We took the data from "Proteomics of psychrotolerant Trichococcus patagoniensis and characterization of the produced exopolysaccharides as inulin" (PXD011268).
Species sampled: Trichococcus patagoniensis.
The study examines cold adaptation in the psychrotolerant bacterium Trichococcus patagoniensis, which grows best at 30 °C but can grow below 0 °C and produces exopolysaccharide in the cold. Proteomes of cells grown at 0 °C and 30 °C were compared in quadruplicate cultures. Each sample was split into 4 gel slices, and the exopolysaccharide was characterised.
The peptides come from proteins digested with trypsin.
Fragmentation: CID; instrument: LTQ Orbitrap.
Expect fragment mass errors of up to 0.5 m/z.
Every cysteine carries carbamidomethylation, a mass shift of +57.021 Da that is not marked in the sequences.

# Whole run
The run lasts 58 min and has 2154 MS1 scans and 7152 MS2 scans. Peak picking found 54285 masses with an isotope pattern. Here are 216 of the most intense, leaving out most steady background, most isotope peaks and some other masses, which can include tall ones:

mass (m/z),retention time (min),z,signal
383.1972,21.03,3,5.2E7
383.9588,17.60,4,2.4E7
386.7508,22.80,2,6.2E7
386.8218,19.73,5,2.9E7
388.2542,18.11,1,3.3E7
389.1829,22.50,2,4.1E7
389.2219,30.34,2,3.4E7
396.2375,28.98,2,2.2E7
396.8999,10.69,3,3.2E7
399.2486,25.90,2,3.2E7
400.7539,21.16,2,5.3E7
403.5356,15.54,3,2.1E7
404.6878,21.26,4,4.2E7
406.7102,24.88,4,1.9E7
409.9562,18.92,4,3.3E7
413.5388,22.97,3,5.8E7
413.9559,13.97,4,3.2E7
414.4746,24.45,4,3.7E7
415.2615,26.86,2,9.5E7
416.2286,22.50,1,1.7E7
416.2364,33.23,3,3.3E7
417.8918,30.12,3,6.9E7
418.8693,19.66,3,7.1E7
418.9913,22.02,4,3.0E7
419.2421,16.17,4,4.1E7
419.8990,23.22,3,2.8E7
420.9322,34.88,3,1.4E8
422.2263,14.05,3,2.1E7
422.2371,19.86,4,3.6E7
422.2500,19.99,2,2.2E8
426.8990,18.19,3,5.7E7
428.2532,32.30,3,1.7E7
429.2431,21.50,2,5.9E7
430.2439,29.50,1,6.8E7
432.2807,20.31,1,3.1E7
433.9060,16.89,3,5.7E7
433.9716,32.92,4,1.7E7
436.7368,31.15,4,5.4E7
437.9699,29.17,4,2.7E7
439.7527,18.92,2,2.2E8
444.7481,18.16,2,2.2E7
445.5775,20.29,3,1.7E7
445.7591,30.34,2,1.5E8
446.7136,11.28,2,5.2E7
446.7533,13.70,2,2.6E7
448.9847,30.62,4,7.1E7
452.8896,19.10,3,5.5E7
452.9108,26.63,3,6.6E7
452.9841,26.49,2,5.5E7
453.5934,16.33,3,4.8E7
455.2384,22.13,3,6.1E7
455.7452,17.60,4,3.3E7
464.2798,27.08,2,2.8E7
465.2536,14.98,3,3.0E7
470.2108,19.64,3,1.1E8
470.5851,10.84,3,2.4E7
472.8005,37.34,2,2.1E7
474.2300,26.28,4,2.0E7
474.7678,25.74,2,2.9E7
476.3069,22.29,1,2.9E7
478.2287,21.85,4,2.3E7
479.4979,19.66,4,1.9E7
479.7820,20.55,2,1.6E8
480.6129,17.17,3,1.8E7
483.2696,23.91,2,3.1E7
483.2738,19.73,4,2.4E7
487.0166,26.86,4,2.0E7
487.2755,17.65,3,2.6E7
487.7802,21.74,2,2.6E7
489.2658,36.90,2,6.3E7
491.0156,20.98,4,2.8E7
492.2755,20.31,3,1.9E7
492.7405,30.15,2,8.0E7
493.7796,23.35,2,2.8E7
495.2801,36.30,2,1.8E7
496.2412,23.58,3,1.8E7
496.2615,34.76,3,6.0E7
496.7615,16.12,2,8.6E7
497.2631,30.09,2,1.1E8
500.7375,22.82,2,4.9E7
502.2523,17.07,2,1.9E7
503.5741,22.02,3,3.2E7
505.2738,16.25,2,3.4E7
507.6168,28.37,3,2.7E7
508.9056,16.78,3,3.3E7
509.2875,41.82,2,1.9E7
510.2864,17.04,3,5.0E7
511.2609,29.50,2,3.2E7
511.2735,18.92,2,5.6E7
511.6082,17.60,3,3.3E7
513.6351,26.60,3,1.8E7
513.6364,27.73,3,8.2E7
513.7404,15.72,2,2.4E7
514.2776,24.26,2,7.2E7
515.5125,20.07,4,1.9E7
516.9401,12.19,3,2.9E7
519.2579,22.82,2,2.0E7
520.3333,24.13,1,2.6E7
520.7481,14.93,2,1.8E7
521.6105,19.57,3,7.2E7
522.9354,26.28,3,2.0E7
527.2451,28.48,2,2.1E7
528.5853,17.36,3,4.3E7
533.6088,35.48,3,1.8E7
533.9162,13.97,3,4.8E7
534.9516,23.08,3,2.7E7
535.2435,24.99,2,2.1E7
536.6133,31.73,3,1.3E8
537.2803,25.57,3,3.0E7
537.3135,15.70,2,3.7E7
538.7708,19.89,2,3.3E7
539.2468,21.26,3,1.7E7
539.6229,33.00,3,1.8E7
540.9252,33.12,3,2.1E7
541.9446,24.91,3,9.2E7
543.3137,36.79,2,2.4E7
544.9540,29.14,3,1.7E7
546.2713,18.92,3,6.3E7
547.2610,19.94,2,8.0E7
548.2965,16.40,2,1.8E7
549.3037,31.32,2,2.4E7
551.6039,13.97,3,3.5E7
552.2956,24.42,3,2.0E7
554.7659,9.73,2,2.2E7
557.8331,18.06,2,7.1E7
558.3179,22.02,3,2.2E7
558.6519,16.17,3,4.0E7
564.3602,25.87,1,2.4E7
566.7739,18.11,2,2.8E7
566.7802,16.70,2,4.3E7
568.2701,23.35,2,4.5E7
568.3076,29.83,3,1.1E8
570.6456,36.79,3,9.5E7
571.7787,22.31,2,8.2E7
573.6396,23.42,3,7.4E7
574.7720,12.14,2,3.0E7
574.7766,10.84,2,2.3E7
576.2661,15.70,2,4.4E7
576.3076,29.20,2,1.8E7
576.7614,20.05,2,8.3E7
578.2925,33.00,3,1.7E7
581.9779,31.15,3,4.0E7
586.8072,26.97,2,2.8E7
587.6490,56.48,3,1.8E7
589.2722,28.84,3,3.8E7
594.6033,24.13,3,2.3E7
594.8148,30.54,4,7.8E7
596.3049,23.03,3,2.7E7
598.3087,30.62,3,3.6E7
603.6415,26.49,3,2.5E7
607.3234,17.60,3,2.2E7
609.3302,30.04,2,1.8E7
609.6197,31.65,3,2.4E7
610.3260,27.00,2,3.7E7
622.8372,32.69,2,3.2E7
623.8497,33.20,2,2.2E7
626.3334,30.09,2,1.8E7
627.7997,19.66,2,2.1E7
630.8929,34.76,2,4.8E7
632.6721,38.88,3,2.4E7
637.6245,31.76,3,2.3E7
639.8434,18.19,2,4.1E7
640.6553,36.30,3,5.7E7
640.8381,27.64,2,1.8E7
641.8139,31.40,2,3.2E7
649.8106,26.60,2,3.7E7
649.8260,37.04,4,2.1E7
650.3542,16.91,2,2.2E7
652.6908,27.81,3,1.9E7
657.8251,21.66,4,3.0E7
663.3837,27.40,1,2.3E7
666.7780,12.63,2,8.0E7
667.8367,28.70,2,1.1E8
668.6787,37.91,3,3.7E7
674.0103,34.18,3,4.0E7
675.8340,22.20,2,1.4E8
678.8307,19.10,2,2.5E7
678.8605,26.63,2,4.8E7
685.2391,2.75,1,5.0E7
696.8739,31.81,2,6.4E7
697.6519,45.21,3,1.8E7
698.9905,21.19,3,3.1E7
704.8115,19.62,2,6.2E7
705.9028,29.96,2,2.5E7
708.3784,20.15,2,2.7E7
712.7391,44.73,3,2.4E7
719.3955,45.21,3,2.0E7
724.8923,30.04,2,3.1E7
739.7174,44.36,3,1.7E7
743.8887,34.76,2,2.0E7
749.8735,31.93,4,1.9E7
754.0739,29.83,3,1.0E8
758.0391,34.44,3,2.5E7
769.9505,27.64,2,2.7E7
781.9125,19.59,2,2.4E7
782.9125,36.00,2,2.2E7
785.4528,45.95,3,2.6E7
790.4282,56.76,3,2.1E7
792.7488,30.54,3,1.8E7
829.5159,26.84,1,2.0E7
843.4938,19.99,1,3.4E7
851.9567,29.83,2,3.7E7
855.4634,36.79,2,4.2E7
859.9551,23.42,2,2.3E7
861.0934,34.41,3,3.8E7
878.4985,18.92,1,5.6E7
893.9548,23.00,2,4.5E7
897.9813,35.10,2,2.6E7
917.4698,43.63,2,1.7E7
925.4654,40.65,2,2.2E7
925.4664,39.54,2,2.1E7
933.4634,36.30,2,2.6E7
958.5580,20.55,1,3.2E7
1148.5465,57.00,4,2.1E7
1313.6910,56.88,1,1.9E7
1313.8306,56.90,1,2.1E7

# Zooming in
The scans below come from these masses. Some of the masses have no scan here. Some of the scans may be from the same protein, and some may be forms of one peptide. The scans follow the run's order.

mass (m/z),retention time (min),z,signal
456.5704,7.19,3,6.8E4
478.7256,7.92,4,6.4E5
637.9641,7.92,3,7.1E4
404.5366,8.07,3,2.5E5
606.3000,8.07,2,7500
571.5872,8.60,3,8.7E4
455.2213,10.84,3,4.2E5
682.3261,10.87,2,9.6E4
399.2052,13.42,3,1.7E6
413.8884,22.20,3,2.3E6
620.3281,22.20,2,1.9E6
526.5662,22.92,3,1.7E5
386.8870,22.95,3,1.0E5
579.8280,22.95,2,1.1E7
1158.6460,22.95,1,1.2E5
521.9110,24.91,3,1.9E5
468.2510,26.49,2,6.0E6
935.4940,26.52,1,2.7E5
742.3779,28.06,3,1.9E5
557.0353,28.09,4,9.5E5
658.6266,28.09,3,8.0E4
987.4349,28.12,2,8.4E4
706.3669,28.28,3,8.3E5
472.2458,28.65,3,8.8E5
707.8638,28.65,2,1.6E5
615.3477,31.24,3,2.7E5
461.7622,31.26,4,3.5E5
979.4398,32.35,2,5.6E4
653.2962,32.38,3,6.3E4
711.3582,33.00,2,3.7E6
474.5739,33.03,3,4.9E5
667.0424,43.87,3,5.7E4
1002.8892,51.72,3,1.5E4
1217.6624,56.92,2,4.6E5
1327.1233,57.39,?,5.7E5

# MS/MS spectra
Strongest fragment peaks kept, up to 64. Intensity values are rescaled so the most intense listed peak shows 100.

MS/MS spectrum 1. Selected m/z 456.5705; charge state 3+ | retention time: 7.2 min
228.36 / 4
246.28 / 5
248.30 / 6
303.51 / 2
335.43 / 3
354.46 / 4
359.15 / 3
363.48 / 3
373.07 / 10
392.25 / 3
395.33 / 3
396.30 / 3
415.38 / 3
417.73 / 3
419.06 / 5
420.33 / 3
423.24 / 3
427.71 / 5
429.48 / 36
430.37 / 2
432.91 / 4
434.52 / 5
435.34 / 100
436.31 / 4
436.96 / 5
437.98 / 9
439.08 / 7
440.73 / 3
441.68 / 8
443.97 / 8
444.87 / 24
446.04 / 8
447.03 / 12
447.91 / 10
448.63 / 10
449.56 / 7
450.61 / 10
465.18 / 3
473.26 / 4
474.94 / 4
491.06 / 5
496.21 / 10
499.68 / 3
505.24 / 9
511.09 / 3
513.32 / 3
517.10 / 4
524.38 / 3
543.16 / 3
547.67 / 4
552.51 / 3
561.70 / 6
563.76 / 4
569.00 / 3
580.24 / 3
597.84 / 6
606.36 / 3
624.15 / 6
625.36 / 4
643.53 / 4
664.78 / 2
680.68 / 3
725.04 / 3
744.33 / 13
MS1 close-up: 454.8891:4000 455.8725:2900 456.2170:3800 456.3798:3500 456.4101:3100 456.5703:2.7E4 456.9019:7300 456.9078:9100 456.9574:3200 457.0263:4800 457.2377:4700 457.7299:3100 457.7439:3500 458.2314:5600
Matched peaks: y(3) 359.15 | y(6)^2 373.07 | precursor-18^3 450.61 | y(4) or b(5) 496.21 | b(9)^2 505.24 | b(6) 624.15 | y(6) 744.33
Assignment: RAPNGQTM[Oxidation]HIAR (prob. 99%)

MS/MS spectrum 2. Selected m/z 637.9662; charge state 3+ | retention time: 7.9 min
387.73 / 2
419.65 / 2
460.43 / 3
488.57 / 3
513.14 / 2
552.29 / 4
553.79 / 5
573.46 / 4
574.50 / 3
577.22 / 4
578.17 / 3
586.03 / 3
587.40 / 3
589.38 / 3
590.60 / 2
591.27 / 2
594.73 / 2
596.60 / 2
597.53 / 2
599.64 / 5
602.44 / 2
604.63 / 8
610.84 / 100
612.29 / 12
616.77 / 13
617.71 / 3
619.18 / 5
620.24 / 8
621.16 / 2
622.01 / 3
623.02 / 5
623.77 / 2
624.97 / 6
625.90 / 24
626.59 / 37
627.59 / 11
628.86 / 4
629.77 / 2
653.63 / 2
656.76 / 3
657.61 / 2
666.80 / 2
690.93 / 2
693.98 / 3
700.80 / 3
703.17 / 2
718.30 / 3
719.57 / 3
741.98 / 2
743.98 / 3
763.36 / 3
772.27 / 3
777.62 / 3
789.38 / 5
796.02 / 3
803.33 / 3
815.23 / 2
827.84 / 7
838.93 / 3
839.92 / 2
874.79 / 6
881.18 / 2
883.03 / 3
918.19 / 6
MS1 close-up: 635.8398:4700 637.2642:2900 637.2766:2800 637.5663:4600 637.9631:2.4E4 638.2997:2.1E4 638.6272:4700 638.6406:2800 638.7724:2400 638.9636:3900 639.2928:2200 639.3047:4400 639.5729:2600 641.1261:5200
Matched peaks: y(11)-18^2 616.77 | y(11)^2 625.90 | y(7) 789.38
Assignment: QEM[Oxidation]KEM[Oxidation]QGENESLKAK (prob. 99%)

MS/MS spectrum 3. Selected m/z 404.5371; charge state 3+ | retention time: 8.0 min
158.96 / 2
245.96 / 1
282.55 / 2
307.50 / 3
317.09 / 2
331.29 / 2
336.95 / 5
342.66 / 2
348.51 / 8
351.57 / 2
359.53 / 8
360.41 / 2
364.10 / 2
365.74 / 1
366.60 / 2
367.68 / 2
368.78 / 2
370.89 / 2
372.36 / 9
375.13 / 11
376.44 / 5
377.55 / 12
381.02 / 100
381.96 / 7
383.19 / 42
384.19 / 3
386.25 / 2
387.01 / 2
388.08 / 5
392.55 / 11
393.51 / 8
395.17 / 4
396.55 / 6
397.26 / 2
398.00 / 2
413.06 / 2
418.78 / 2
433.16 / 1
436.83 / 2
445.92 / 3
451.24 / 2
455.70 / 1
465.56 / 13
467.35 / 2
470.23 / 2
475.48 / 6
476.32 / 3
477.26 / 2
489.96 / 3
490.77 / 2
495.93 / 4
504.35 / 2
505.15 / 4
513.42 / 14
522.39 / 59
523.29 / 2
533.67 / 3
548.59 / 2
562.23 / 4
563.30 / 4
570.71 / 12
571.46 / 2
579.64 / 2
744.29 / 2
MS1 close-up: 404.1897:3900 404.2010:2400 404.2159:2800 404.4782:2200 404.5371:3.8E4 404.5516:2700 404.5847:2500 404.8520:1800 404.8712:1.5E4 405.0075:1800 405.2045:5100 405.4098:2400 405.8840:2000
Matched peaks: y(3) 359.53 | y(3) isotope 360.41 | y(10)-18^3 375.13 | y(10)^3 381.02 | y(8)^2 465.56 | y(9)-18^2 513.42 | y(9)^2 522.39 | y(10)^2 570.71
Assignment: APNGQTM[Oxidation]HIAR (prob. 99%)

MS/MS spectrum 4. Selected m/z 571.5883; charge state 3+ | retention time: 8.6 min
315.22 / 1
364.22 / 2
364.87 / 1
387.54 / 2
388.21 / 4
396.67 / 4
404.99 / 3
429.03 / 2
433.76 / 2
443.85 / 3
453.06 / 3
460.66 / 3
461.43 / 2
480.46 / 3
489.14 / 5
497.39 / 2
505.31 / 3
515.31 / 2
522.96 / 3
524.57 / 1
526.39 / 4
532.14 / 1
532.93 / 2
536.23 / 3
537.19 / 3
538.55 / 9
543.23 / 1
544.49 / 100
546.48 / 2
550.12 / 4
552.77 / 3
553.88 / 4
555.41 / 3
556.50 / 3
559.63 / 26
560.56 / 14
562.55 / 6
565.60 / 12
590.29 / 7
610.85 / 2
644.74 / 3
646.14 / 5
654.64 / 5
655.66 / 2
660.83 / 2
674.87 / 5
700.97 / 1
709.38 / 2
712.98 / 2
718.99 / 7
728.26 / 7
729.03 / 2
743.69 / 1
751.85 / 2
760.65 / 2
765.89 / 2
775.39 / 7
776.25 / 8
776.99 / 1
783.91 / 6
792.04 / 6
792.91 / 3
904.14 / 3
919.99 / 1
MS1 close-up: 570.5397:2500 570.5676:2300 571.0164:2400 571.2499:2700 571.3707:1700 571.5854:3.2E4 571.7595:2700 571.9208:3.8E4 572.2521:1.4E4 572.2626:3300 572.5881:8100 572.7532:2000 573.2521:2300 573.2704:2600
Matched peaks: precursor-18^3 565.60 | y(5) 590.29 | y(11)^2 654.64 | y(12)^2 728.26 | y(7) 776.25
Assignment: QEM[Oxidation]KEM[Oxidation]QGENESLK (prob. 99%)

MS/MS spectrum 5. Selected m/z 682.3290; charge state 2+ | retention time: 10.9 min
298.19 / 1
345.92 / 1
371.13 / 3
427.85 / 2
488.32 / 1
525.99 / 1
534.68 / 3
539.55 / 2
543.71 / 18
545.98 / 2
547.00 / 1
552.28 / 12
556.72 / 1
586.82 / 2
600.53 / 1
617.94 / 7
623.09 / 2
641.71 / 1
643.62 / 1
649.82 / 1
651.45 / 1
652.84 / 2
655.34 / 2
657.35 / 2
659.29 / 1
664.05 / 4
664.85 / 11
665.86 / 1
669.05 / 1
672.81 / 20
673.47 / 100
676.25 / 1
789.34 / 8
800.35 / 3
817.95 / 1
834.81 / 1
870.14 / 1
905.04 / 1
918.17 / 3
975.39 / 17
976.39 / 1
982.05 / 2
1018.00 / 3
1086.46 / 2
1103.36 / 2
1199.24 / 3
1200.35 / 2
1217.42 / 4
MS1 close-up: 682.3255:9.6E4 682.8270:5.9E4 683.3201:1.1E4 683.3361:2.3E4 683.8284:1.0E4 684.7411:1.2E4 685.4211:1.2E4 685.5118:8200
Matched peaks: b(3)-18 371.13 | b(4)-18 427.85 | y(10)-18^2 or y(10)-17^2 543.71 | y(10)^2 552.28 | y(11)^2 617.94 | y(6)-18 657.35 | precursor-18^2 673.47 | y(7) 789.34 | b(7)-18 800.35 | y(8) 918.17 | y(9) 975.39 | y(9) isotope 976.39 | b(9) 1018.00 | y(10) 1103.36 | b(11)-18 1199.24
Assignment: EMQGENESLKAK (prob. 99%)

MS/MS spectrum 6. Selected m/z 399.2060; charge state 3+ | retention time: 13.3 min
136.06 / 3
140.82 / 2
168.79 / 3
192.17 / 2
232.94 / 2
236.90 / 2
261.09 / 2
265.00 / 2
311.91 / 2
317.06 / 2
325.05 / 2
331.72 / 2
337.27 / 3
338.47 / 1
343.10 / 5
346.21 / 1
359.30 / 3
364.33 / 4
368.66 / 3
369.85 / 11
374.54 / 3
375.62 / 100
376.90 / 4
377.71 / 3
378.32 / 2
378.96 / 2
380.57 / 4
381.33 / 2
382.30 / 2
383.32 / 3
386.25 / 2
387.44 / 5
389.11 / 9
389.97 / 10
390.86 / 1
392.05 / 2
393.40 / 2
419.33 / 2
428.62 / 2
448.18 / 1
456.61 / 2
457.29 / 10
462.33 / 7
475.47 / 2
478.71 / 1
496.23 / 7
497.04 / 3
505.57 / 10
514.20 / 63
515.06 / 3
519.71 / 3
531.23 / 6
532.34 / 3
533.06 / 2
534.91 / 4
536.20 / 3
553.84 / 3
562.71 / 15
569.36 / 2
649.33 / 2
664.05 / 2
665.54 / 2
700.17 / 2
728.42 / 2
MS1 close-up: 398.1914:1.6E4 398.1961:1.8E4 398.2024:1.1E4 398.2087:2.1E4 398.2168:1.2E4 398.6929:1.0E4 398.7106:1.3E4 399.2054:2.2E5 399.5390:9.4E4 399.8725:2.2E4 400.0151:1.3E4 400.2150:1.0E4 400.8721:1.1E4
Compared with scan 3, this peptide measures about 15.99 Da lighter. Shared peaks include scan 3's y(3). Moved by the same mass, divided by the ion's charge: scan 3's y(8)^2 to 457.29, y(9)^2 to 514.20, y(10)^2 to 562.71, y(10)^3 to 375.62.
Matched peaks: b(3)-18 265.00 | y(3) 359.30 | y(10)-18^3 or y(10)-17^3 369.85 | y(10)^3 375.62 | y(8)^2 457.29 | y(4) 496.23 | y(4) isotope 497.04 | y(9)-18^2 or y(9)-17^2 505.57 | y(9)^2 514.20 | y(10)^2 562.71 | y(6) 728.42
Assignment: APNGQTMHIAR (prob. 99%)

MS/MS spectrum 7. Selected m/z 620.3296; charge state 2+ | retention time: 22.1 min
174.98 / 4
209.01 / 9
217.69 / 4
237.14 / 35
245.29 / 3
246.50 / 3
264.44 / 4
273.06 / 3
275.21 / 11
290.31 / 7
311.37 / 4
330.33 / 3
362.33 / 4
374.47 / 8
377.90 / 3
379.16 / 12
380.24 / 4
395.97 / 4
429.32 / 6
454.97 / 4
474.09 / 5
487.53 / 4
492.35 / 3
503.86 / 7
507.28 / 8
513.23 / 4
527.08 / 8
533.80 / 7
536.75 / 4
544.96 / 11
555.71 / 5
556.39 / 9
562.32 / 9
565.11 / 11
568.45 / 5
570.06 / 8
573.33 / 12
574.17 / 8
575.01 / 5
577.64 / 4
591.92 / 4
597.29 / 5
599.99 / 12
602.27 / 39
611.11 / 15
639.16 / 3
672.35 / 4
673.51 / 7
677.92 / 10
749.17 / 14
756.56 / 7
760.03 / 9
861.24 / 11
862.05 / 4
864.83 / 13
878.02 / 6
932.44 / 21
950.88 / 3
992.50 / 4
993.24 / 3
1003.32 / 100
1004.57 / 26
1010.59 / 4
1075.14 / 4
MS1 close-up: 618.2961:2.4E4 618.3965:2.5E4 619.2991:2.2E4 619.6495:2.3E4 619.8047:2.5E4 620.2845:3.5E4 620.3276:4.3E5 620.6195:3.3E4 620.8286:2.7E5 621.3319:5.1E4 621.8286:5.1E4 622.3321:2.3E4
Matched peaks: a(2) 209.01 | b(2) 237.14 | b(4) 379.16 | y(4)-17 474.09 | y(5)-17 544.96 | y(5) 562.32 | b(5) 565.11 | precursor-18^2 611.11 | b(7) 749.17 | y(7) 861.24 | y(7) isotope 862.05 | y(8) 932.44 | b(9) 992.50 | y(9) 1003.32
Assignment: HVAAWIAENTK (prob. 99%)

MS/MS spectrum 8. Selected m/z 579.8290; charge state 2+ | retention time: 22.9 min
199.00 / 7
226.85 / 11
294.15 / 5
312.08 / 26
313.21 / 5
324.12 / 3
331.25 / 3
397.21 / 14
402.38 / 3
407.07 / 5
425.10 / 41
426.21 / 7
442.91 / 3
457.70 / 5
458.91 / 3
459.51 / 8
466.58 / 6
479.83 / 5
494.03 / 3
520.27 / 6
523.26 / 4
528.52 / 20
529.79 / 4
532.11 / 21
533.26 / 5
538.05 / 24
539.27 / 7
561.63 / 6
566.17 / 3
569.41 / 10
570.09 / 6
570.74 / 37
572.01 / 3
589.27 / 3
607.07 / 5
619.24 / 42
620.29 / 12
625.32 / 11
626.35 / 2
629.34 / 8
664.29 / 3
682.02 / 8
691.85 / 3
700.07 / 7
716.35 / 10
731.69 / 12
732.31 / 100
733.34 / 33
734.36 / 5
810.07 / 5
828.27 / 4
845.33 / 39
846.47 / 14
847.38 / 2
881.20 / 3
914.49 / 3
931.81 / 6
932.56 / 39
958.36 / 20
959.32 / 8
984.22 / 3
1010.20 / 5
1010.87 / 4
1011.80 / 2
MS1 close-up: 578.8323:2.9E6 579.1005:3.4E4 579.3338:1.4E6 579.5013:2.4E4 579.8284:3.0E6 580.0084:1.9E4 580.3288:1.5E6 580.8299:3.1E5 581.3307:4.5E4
Matched peaks: a(2) 199.00 | b(2) 226.85 | y(3) 331.25 | y(4) 402.38 | b(4)-18 425.10 | b(4)-18 isotope 426.21 | b(6)-18 569.41 | precursor-18^2 570.74 | y(7) 629.34 | y(8) 716.35 | y(9) 845.33 | y(9) isotope 846.47 | y(10)-18 914.49 | y(10) 932.56
Assignment: ILSESGIGAGVR (prob. 99%)

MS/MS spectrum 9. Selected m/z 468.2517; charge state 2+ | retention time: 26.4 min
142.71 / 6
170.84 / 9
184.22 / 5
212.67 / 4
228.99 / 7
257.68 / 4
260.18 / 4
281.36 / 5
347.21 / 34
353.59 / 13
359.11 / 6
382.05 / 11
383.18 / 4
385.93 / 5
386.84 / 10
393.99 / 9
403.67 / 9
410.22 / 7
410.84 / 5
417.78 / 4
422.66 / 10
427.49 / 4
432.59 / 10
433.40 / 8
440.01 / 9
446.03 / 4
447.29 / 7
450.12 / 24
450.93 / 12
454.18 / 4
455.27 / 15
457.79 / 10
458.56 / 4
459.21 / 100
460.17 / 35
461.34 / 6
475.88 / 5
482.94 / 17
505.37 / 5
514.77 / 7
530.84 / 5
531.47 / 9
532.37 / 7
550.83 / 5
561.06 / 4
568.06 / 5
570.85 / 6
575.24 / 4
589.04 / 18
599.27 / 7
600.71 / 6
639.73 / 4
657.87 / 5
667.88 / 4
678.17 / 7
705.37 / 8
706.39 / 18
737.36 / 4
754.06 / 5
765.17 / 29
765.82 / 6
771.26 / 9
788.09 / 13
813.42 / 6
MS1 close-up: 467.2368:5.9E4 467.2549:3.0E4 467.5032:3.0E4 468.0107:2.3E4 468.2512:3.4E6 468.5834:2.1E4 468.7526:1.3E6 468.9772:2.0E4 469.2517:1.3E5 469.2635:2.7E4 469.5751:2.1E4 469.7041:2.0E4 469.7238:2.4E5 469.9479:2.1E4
Matched peaks: b(2) 170.84 | y(3) 347.21 | y(8)^2 432.59 | precursor-18^2 459.21 | y(4) 460.17 | y(4) isotope 461.34 | b(6) 589.04 | y(6) 678.17 | y(7) 765.17
Assignment: AVSFAIGDR (prob. 99%)

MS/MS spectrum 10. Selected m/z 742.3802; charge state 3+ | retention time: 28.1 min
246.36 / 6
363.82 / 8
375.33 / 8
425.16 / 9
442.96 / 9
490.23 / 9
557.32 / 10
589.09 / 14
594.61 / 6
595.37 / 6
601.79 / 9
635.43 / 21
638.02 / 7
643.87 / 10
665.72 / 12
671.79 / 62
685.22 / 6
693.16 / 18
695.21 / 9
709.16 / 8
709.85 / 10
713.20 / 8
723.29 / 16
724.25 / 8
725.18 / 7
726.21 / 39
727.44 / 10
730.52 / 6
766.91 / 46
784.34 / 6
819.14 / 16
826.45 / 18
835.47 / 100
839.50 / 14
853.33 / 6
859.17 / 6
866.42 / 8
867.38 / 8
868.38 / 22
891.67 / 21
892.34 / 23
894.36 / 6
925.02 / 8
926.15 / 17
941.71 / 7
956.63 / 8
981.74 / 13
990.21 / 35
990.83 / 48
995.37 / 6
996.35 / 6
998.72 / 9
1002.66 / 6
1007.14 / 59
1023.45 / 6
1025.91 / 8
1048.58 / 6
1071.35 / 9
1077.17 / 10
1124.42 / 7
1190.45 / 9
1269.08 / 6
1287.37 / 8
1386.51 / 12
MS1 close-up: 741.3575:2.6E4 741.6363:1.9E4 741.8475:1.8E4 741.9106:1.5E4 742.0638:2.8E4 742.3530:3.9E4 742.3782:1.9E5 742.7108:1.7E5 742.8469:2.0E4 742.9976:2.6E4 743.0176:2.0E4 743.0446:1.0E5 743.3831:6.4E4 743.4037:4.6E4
Matched peaks: y(6)^2 363.82 | b(4)-18 425.16 | b(4) 442.96 | y(14)^3 557.32 | y(5) 589.09 | y(10)^2 601.79 | y(16)^3 638.02 | y(17)^3 671.79 | b(6) 693.16 | y(12)^2 723.29 | y(6) 726.21 | y(13)^2 766.91 | b(14)^2 819.14 | y(14)-18^2 826.45 | y(14)^2 835.47 | b(15)^2 868.38 | y(15)^2 892.34 | b(8) 894.36 | b(16)^2 926.15 | b(17)^2 990.83 | y(17)^2 1007.14 | b(9) 1023.45 | b(18)^2 1025.91 | b(10) 1124.42 | b(11) 1287.37 | b(12) 1386.51
Assignment: VLTEIHSNETYVLHVDEAR (prob. 99%)

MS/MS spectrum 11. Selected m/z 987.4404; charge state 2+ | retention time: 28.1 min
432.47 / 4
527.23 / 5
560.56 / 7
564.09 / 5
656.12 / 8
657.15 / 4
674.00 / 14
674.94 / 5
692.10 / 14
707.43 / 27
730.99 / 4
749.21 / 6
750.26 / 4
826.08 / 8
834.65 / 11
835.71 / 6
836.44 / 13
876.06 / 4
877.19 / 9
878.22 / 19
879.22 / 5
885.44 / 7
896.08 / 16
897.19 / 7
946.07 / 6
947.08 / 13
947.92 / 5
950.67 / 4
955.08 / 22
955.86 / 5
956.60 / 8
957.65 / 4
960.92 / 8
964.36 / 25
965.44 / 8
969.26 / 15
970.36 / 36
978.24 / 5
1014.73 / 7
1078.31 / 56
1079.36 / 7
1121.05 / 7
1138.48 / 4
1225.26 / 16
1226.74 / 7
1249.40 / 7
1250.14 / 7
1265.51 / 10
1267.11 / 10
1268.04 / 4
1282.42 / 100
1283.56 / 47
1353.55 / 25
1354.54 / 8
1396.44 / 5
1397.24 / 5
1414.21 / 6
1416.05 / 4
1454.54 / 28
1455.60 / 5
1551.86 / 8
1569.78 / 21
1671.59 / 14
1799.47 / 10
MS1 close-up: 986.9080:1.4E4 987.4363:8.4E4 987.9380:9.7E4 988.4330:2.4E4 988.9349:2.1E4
Matched peaks: b(7) 692.10 | y(5) 707.43 | b(8) 749.21 | y(14)^2 834.65 | y(6) 836.44 | b(9)-18 878.22 | b(9)-18 isotope 879.22 | y(15)^2 885.44 | b(9) 896.08 | b(9) isotope 897.19 | y(7) 964.36 | y(7) isotope 965.44 | precursor-18^2 978.24 | y(8) 1078.31 | y(8) isotope 1079.36 | b(11) 1138.48 | y(9) 1225.26 | b(12)-18 1249.40 | y(10)-17 1265.51 | y(10) 1282.42 | y(10) isotope 1283.56 | y(11) 1353.55 | y(11) isotope 1354.54 | b(13)-18 1396.44 | b(13)-18 isotope 1397.24 | y(12) 1454.54 | y(12) isotope 1455.60 | y(13) 1569.78 | b(15) 1671.59 | b(16) 1799.47
Assignment: GFTVDTAGFNQEM[Oxidation]QEQR (prob. 99%)

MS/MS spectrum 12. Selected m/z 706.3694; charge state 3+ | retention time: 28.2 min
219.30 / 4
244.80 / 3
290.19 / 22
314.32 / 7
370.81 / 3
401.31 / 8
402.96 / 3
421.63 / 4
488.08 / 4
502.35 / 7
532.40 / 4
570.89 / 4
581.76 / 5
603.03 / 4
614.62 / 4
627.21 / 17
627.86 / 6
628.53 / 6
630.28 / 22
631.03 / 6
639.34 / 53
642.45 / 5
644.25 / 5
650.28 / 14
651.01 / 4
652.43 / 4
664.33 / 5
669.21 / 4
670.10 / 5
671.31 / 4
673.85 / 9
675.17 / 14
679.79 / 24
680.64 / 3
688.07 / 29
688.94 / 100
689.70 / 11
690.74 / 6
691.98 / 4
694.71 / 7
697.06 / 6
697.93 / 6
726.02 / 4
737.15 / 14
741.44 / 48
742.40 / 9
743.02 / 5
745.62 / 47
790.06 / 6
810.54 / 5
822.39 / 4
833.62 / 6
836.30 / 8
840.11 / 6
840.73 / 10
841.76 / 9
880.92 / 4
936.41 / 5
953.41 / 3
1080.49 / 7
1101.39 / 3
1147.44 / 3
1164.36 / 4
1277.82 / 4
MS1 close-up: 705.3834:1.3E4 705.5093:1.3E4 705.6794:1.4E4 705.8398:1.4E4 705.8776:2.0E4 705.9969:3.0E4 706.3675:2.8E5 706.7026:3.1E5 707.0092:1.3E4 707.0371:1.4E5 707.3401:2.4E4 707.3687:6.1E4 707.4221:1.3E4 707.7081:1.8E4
Matched peaks: y(5) 627.21 | b(13)-18^2 630.28 | b(13)^2 639.34 | b(14)-18^2 679.79 | b(14)^2 688.94 | y(6) or y(14)^2 741.44 | b(15)^2 745.62 | y(7)-18 822.39 | y(8) 953.41 | b(12) 1164.36
Assignment: DVLGNHANQAGSLVNPNQLR (prob. 60%)

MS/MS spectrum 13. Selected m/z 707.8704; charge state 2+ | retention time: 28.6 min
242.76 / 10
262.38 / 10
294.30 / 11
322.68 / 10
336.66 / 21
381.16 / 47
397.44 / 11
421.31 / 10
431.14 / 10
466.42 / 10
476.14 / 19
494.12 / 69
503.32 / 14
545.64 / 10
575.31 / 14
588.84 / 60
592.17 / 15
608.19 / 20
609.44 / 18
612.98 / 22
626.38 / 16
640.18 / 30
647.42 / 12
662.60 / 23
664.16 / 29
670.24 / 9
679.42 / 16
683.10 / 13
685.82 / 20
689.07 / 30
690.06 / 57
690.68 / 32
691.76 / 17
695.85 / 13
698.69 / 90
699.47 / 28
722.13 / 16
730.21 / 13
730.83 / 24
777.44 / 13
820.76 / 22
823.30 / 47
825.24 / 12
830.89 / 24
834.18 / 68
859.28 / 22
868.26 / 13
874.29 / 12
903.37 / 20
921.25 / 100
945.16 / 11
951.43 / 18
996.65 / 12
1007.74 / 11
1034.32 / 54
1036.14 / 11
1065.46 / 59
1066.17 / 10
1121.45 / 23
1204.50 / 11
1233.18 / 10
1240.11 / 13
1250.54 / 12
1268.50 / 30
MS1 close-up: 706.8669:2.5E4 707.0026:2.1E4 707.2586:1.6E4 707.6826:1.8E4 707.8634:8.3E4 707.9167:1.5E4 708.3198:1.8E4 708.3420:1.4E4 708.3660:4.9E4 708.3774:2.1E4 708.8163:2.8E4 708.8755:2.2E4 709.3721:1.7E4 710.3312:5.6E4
Matched peaks: y(3) 381.16 | y(4)-18 or y(8)^2 476.14 | y(4) 494.12 | y(10)-18^2 588.84 | b(5) 592.17 | y(11)^2 626.38 | precursor-18^2 698.69 | y(7) 823.30 | b(8)-18 903.37 | b(8) 921.25 | y(8) 951.43 | b(9) 1034.32 | y(9) 1065.46 | b(10) 1121.45 | b(11)-18 1250.54 | b(11) 1268.50
Assignment: YGENKTLDISFK (prob. 99%)

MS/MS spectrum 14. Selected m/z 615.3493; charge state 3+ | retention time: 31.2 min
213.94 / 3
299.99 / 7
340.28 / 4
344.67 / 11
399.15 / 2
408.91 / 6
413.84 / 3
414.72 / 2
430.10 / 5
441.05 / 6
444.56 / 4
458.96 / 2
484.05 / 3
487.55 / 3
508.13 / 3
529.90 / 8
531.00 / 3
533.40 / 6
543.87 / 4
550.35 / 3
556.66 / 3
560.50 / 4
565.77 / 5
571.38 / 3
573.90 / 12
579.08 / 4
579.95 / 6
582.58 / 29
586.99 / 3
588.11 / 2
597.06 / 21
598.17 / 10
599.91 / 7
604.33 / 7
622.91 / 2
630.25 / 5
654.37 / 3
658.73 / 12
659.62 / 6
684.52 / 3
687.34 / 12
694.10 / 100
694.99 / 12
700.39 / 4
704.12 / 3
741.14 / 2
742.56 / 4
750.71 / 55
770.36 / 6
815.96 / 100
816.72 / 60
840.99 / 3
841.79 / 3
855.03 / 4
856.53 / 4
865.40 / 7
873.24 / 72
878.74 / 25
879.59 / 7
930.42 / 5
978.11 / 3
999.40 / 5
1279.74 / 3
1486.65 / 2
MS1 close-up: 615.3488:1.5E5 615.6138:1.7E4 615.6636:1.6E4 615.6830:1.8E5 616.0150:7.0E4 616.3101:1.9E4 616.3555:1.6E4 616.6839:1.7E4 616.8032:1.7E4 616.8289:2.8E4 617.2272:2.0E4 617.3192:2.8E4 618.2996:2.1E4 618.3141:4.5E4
Matched peaks: b(3) 344.67 | y(5) 573.90 | b(11)^2 579.08 | b(6) 599.91 | y(12)^2 658.73 | y(6) 687.34 | y(13)^2 694.10 | y(14)^2 750.71 | y(15)^2 815.96 | y(16)^2 873.24
Assignment: VNMLAAVSKDKLEQGLK (prob. 99%)

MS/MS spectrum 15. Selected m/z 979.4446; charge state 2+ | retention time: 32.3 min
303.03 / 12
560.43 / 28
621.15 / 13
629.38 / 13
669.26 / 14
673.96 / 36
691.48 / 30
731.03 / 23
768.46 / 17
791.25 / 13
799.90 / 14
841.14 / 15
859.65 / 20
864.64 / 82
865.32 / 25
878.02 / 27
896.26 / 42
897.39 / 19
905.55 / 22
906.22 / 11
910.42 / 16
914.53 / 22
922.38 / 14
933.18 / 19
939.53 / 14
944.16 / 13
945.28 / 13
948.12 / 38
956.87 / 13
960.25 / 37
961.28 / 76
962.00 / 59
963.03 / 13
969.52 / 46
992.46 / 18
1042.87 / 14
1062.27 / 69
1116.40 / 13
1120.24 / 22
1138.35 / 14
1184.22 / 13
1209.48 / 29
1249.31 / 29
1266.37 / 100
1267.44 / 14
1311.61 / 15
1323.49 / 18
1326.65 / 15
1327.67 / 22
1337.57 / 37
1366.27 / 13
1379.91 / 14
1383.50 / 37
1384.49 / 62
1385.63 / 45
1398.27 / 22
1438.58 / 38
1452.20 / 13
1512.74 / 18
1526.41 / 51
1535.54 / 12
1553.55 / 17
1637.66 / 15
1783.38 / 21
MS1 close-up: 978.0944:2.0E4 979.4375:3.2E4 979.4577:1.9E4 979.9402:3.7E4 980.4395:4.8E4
Against scan 11, this peptide measures about 15.99 Da lighter. Recurring here: scan 11's b(9) and b(11). Moved by the same mass: that scan's b(16) to 1783.38, y(7) to 948.12, y(8) to 1062.27, y(9) to 1209.48, y(10) to 1266.37.
Matched peaks: y(2) 303.03 | b(6) 621.15 | y(11)^2 669.26 | b(9) 896.26 | b(9) isotope 897.39 | y(7) 948.12 | b(10)-18 992.46 | y(8) 1062.27 | b(11)-18 1120.24 | b(11) 1138.35 | y(9) 1209.48 | b(12)-18 or y(10)-17 1249.31 | y(10) 1266.37 | y(11) 1337.57 | b(13) 1398.27 | y(12) 1438.58 | b(14) 1526.41 | y(13)-18 1535.54 | y(13) 1553.55 | b(15)-18 1637.66 | b(16) 1783.38
Assignment: GFTVDTAGFNQEMQEQR (prob. 99%)

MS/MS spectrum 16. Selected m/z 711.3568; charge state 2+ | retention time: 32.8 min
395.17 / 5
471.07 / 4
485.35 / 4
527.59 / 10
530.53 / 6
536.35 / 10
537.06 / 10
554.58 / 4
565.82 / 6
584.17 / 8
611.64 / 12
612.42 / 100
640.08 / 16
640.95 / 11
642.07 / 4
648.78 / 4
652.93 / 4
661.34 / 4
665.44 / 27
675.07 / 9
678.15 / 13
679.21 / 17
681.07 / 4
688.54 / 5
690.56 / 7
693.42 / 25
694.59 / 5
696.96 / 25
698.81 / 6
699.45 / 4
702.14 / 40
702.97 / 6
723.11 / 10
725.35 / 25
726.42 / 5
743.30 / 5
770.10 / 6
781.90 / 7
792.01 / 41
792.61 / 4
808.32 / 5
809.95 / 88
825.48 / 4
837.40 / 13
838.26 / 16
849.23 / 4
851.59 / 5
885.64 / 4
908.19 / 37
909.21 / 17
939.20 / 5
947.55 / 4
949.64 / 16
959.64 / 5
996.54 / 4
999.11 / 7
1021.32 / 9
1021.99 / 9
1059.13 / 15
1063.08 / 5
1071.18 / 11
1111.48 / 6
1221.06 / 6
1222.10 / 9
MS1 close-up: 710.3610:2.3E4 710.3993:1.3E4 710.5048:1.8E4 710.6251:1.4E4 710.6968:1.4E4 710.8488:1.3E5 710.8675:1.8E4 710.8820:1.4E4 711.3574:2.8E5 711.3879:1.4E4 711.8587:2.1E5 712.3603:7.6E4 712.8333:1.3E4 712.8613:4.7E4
Matched peaks: b(5) 584.17 | y(5) 612.42 | b(6)-18 679.21 | b(6) 696.96 | precursor-18^2 702.14 | y(6) 725.35 | y(6) isotope 726.42 | b(7) 809.95 | y(7) 838.26 | y(8) 939.20 | y(9) 996.54 | y(10) 1111.48
Assignment: YFDGTLIPENPR (prob. 99%)

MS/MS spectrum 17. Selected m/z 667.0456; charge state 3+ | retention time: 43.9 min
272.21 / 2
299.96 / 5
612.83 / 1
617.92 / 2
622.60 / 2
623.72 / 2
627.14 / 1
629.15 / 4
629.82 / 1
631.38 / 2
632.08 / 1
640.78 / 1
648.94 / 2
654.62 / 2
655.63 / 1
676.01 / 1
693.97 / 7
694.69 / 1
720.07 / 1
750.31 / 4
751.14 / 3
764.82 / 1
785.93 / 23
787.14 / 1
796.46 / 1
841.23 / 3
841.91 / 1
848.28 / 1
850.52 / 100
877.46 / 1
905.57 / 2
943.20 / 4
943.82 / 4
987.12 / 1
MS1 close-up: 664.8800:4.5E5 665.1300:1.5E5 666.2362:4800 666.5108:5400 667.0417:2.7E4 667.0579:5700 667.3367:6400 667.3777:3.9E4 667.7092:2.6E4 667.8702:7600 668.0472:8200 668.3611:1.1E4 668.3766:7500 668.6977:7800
Matched peaks: b(2) 299.96 | y(13)^2 693.97 | y(14)^2 750.31 | y(15)^2 785.93 | y(16)^2 850.52 | y(17)^2 943.82
Assignment: IWEALPVVTVETTVDKAK (prob. 90%)

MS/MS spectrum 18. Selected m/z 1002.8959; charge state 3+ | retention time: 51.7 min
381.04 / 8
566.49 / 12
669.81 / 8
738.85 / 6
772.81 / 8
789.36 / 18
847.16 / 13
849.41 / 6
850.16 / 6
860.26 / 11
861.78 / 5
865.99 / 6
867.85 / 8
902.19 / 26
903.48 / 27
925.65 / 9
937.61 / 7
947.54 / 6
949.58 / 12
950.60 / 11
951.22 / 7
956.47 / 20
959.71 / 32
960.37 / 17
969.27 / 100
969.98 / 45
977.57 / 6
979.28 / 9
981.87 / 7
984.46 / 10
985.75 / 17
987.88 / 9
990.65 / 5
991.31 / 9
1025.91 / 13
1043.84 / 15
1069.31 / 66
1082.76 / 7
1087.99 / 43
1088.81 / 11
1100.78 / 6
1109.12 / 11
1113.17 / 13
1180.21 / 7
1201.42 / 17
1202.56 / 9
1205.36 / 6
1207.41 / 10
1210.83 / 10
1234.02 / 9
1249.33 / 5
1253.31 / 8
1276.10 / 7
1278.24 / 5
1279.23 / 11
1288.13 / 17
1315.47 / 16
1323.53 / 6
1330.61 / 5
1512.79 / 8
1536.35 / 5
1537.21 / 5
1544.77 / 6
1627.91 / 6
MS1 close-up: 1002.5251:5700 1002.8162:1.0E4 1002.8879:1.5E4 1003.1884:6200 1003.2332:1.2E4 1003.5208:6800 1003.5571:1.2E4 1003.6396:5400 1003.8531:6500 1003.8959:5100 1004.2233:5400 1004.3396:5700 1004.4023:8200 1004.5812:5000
Matched peaks: b(15)-18^2 738.85 | y(8) 789.36 | b(17)^2 847.16 | y(9) 902.19 | b(18)^2 903.48 | b(10) 956.47 | b(19)^2 959.71 | y(18)^2 969.27 | y(19)^2 1025.91 | b(20)-18^2 1043.84 | b(11) 1069.31 | y(20)^2 1082.76 | y(11) 1201.42 | y(11) isotope 1202.56 | y(23)^2 1205.36 | y(24)^2 1253.31 | b(25)-18^2 1279.23 | b(25)^2 1288.13 | b(26)^2 1323.53 | y(14) 1512.79 | y(15) 1627.91
Assignment: GSKVEPSASLIPVNDPTLLWINSGVATLK (prob. 99%)

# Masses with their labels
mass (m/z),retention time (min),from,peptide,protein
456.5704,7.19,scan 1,RAPNGQTM[Oxidation]HIAR,alaS
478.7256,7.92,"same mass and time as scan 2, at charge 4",QEM[Oxidation]KEM[Oxidation]QGENESLKAK,alaS
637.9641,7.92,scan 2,QEM[Oxidation]KEM[Oxidation]QGENESLKAK,alaS
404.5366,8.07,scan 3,APNGQTM[Oxidation]HIAR,alaS
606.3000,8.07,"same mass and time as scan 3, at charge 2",APNGQTM[Oxidation]HIAR,alaS
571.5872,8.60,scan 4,QEM[Oxidation]KEM[Oxidation]QGENESLK,alaS
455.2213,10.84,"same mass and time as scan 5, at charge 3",EMQGENESLKAK,alaS
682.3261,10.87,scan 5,EMQGENESLKAK,alaS
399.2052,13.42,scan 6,APNGQTMHIAR,alaS
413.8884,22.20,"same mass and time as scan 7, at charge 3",HVAAWIAENTK,alaS
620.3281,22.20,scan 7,HVAAWIAENTK,alaS
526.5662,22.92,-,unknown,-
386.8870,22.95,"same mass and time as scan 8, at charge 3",ILSESGIGAGVR,alaS
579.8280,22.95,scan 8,ILSESGIGAGVR,alaS
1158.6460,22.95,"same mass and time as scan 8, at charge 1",ILSESGIGAGVR,alaS
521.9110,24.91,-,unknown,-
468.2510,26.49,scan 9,AVSFAIGDR,alaS
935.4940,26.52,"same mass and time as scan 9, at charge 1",AVSFAIGDR,alaS
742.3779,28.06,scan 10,VLTEIHSNETYVLHVDEAR,alaS
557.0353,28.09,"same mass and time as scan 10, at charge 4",VLTEIHSNETYVLHVDEAR,alaS
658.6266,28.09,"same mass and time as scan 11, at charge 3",GFTVDTAGFNQEM[Oxidation]QEQR,alaS
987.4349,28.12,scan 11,GFTVDTAGFNQEM[Oxidation]QEQR,alaS
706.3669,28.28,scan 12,DVLGNHANQAGSLVNPNQLR (uncertain),"alaS, if the peptide is right"
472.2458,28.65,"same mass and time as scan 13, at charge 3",YGENKTLDISFK,alaS
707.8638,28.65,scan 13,YGENKTLDISFK,alaS
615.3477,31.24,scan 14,VNMLAAVSKDKLEQGLK,alaS
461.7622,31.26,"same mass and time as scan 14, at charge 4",VNMLAAVSKDKLEQGLK,alaS
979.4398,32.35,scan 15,GFTVDTAGFNQEMQEQR,alaS
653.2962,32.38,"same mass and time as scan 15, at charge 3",GFTVDTAGFNQEMQEQR,alaS
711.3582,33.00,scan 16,YFDGTLIPENPR,alaS
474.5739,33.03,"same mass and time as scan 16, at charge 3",YFDGTLIPENPR,alaS
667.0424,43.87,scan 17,IWEALPVVTVETTVDKAK,alaS
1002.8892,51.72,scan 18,GSKVEPSASLIPVNDPTLLWINSGVATLK,alaS
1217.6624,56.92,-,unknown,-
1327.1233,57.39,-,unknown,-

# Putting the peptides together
- Scans 1, 2, 3, 4, 5, 6, 7, 8, 9, 10, 11, 13, 14, 15, 16, 17 and 18: 15 peptides of Alanine--tRNA ligase (alaS, A0A2T5IR94). These scans cover residues 21-49, 51-62, 267-278, 286-294, 416-432, 531-561, 625-642, 687-698, 743-758, 818-834 and 873-883 of its 883 residues. Scan 12 may belong here too.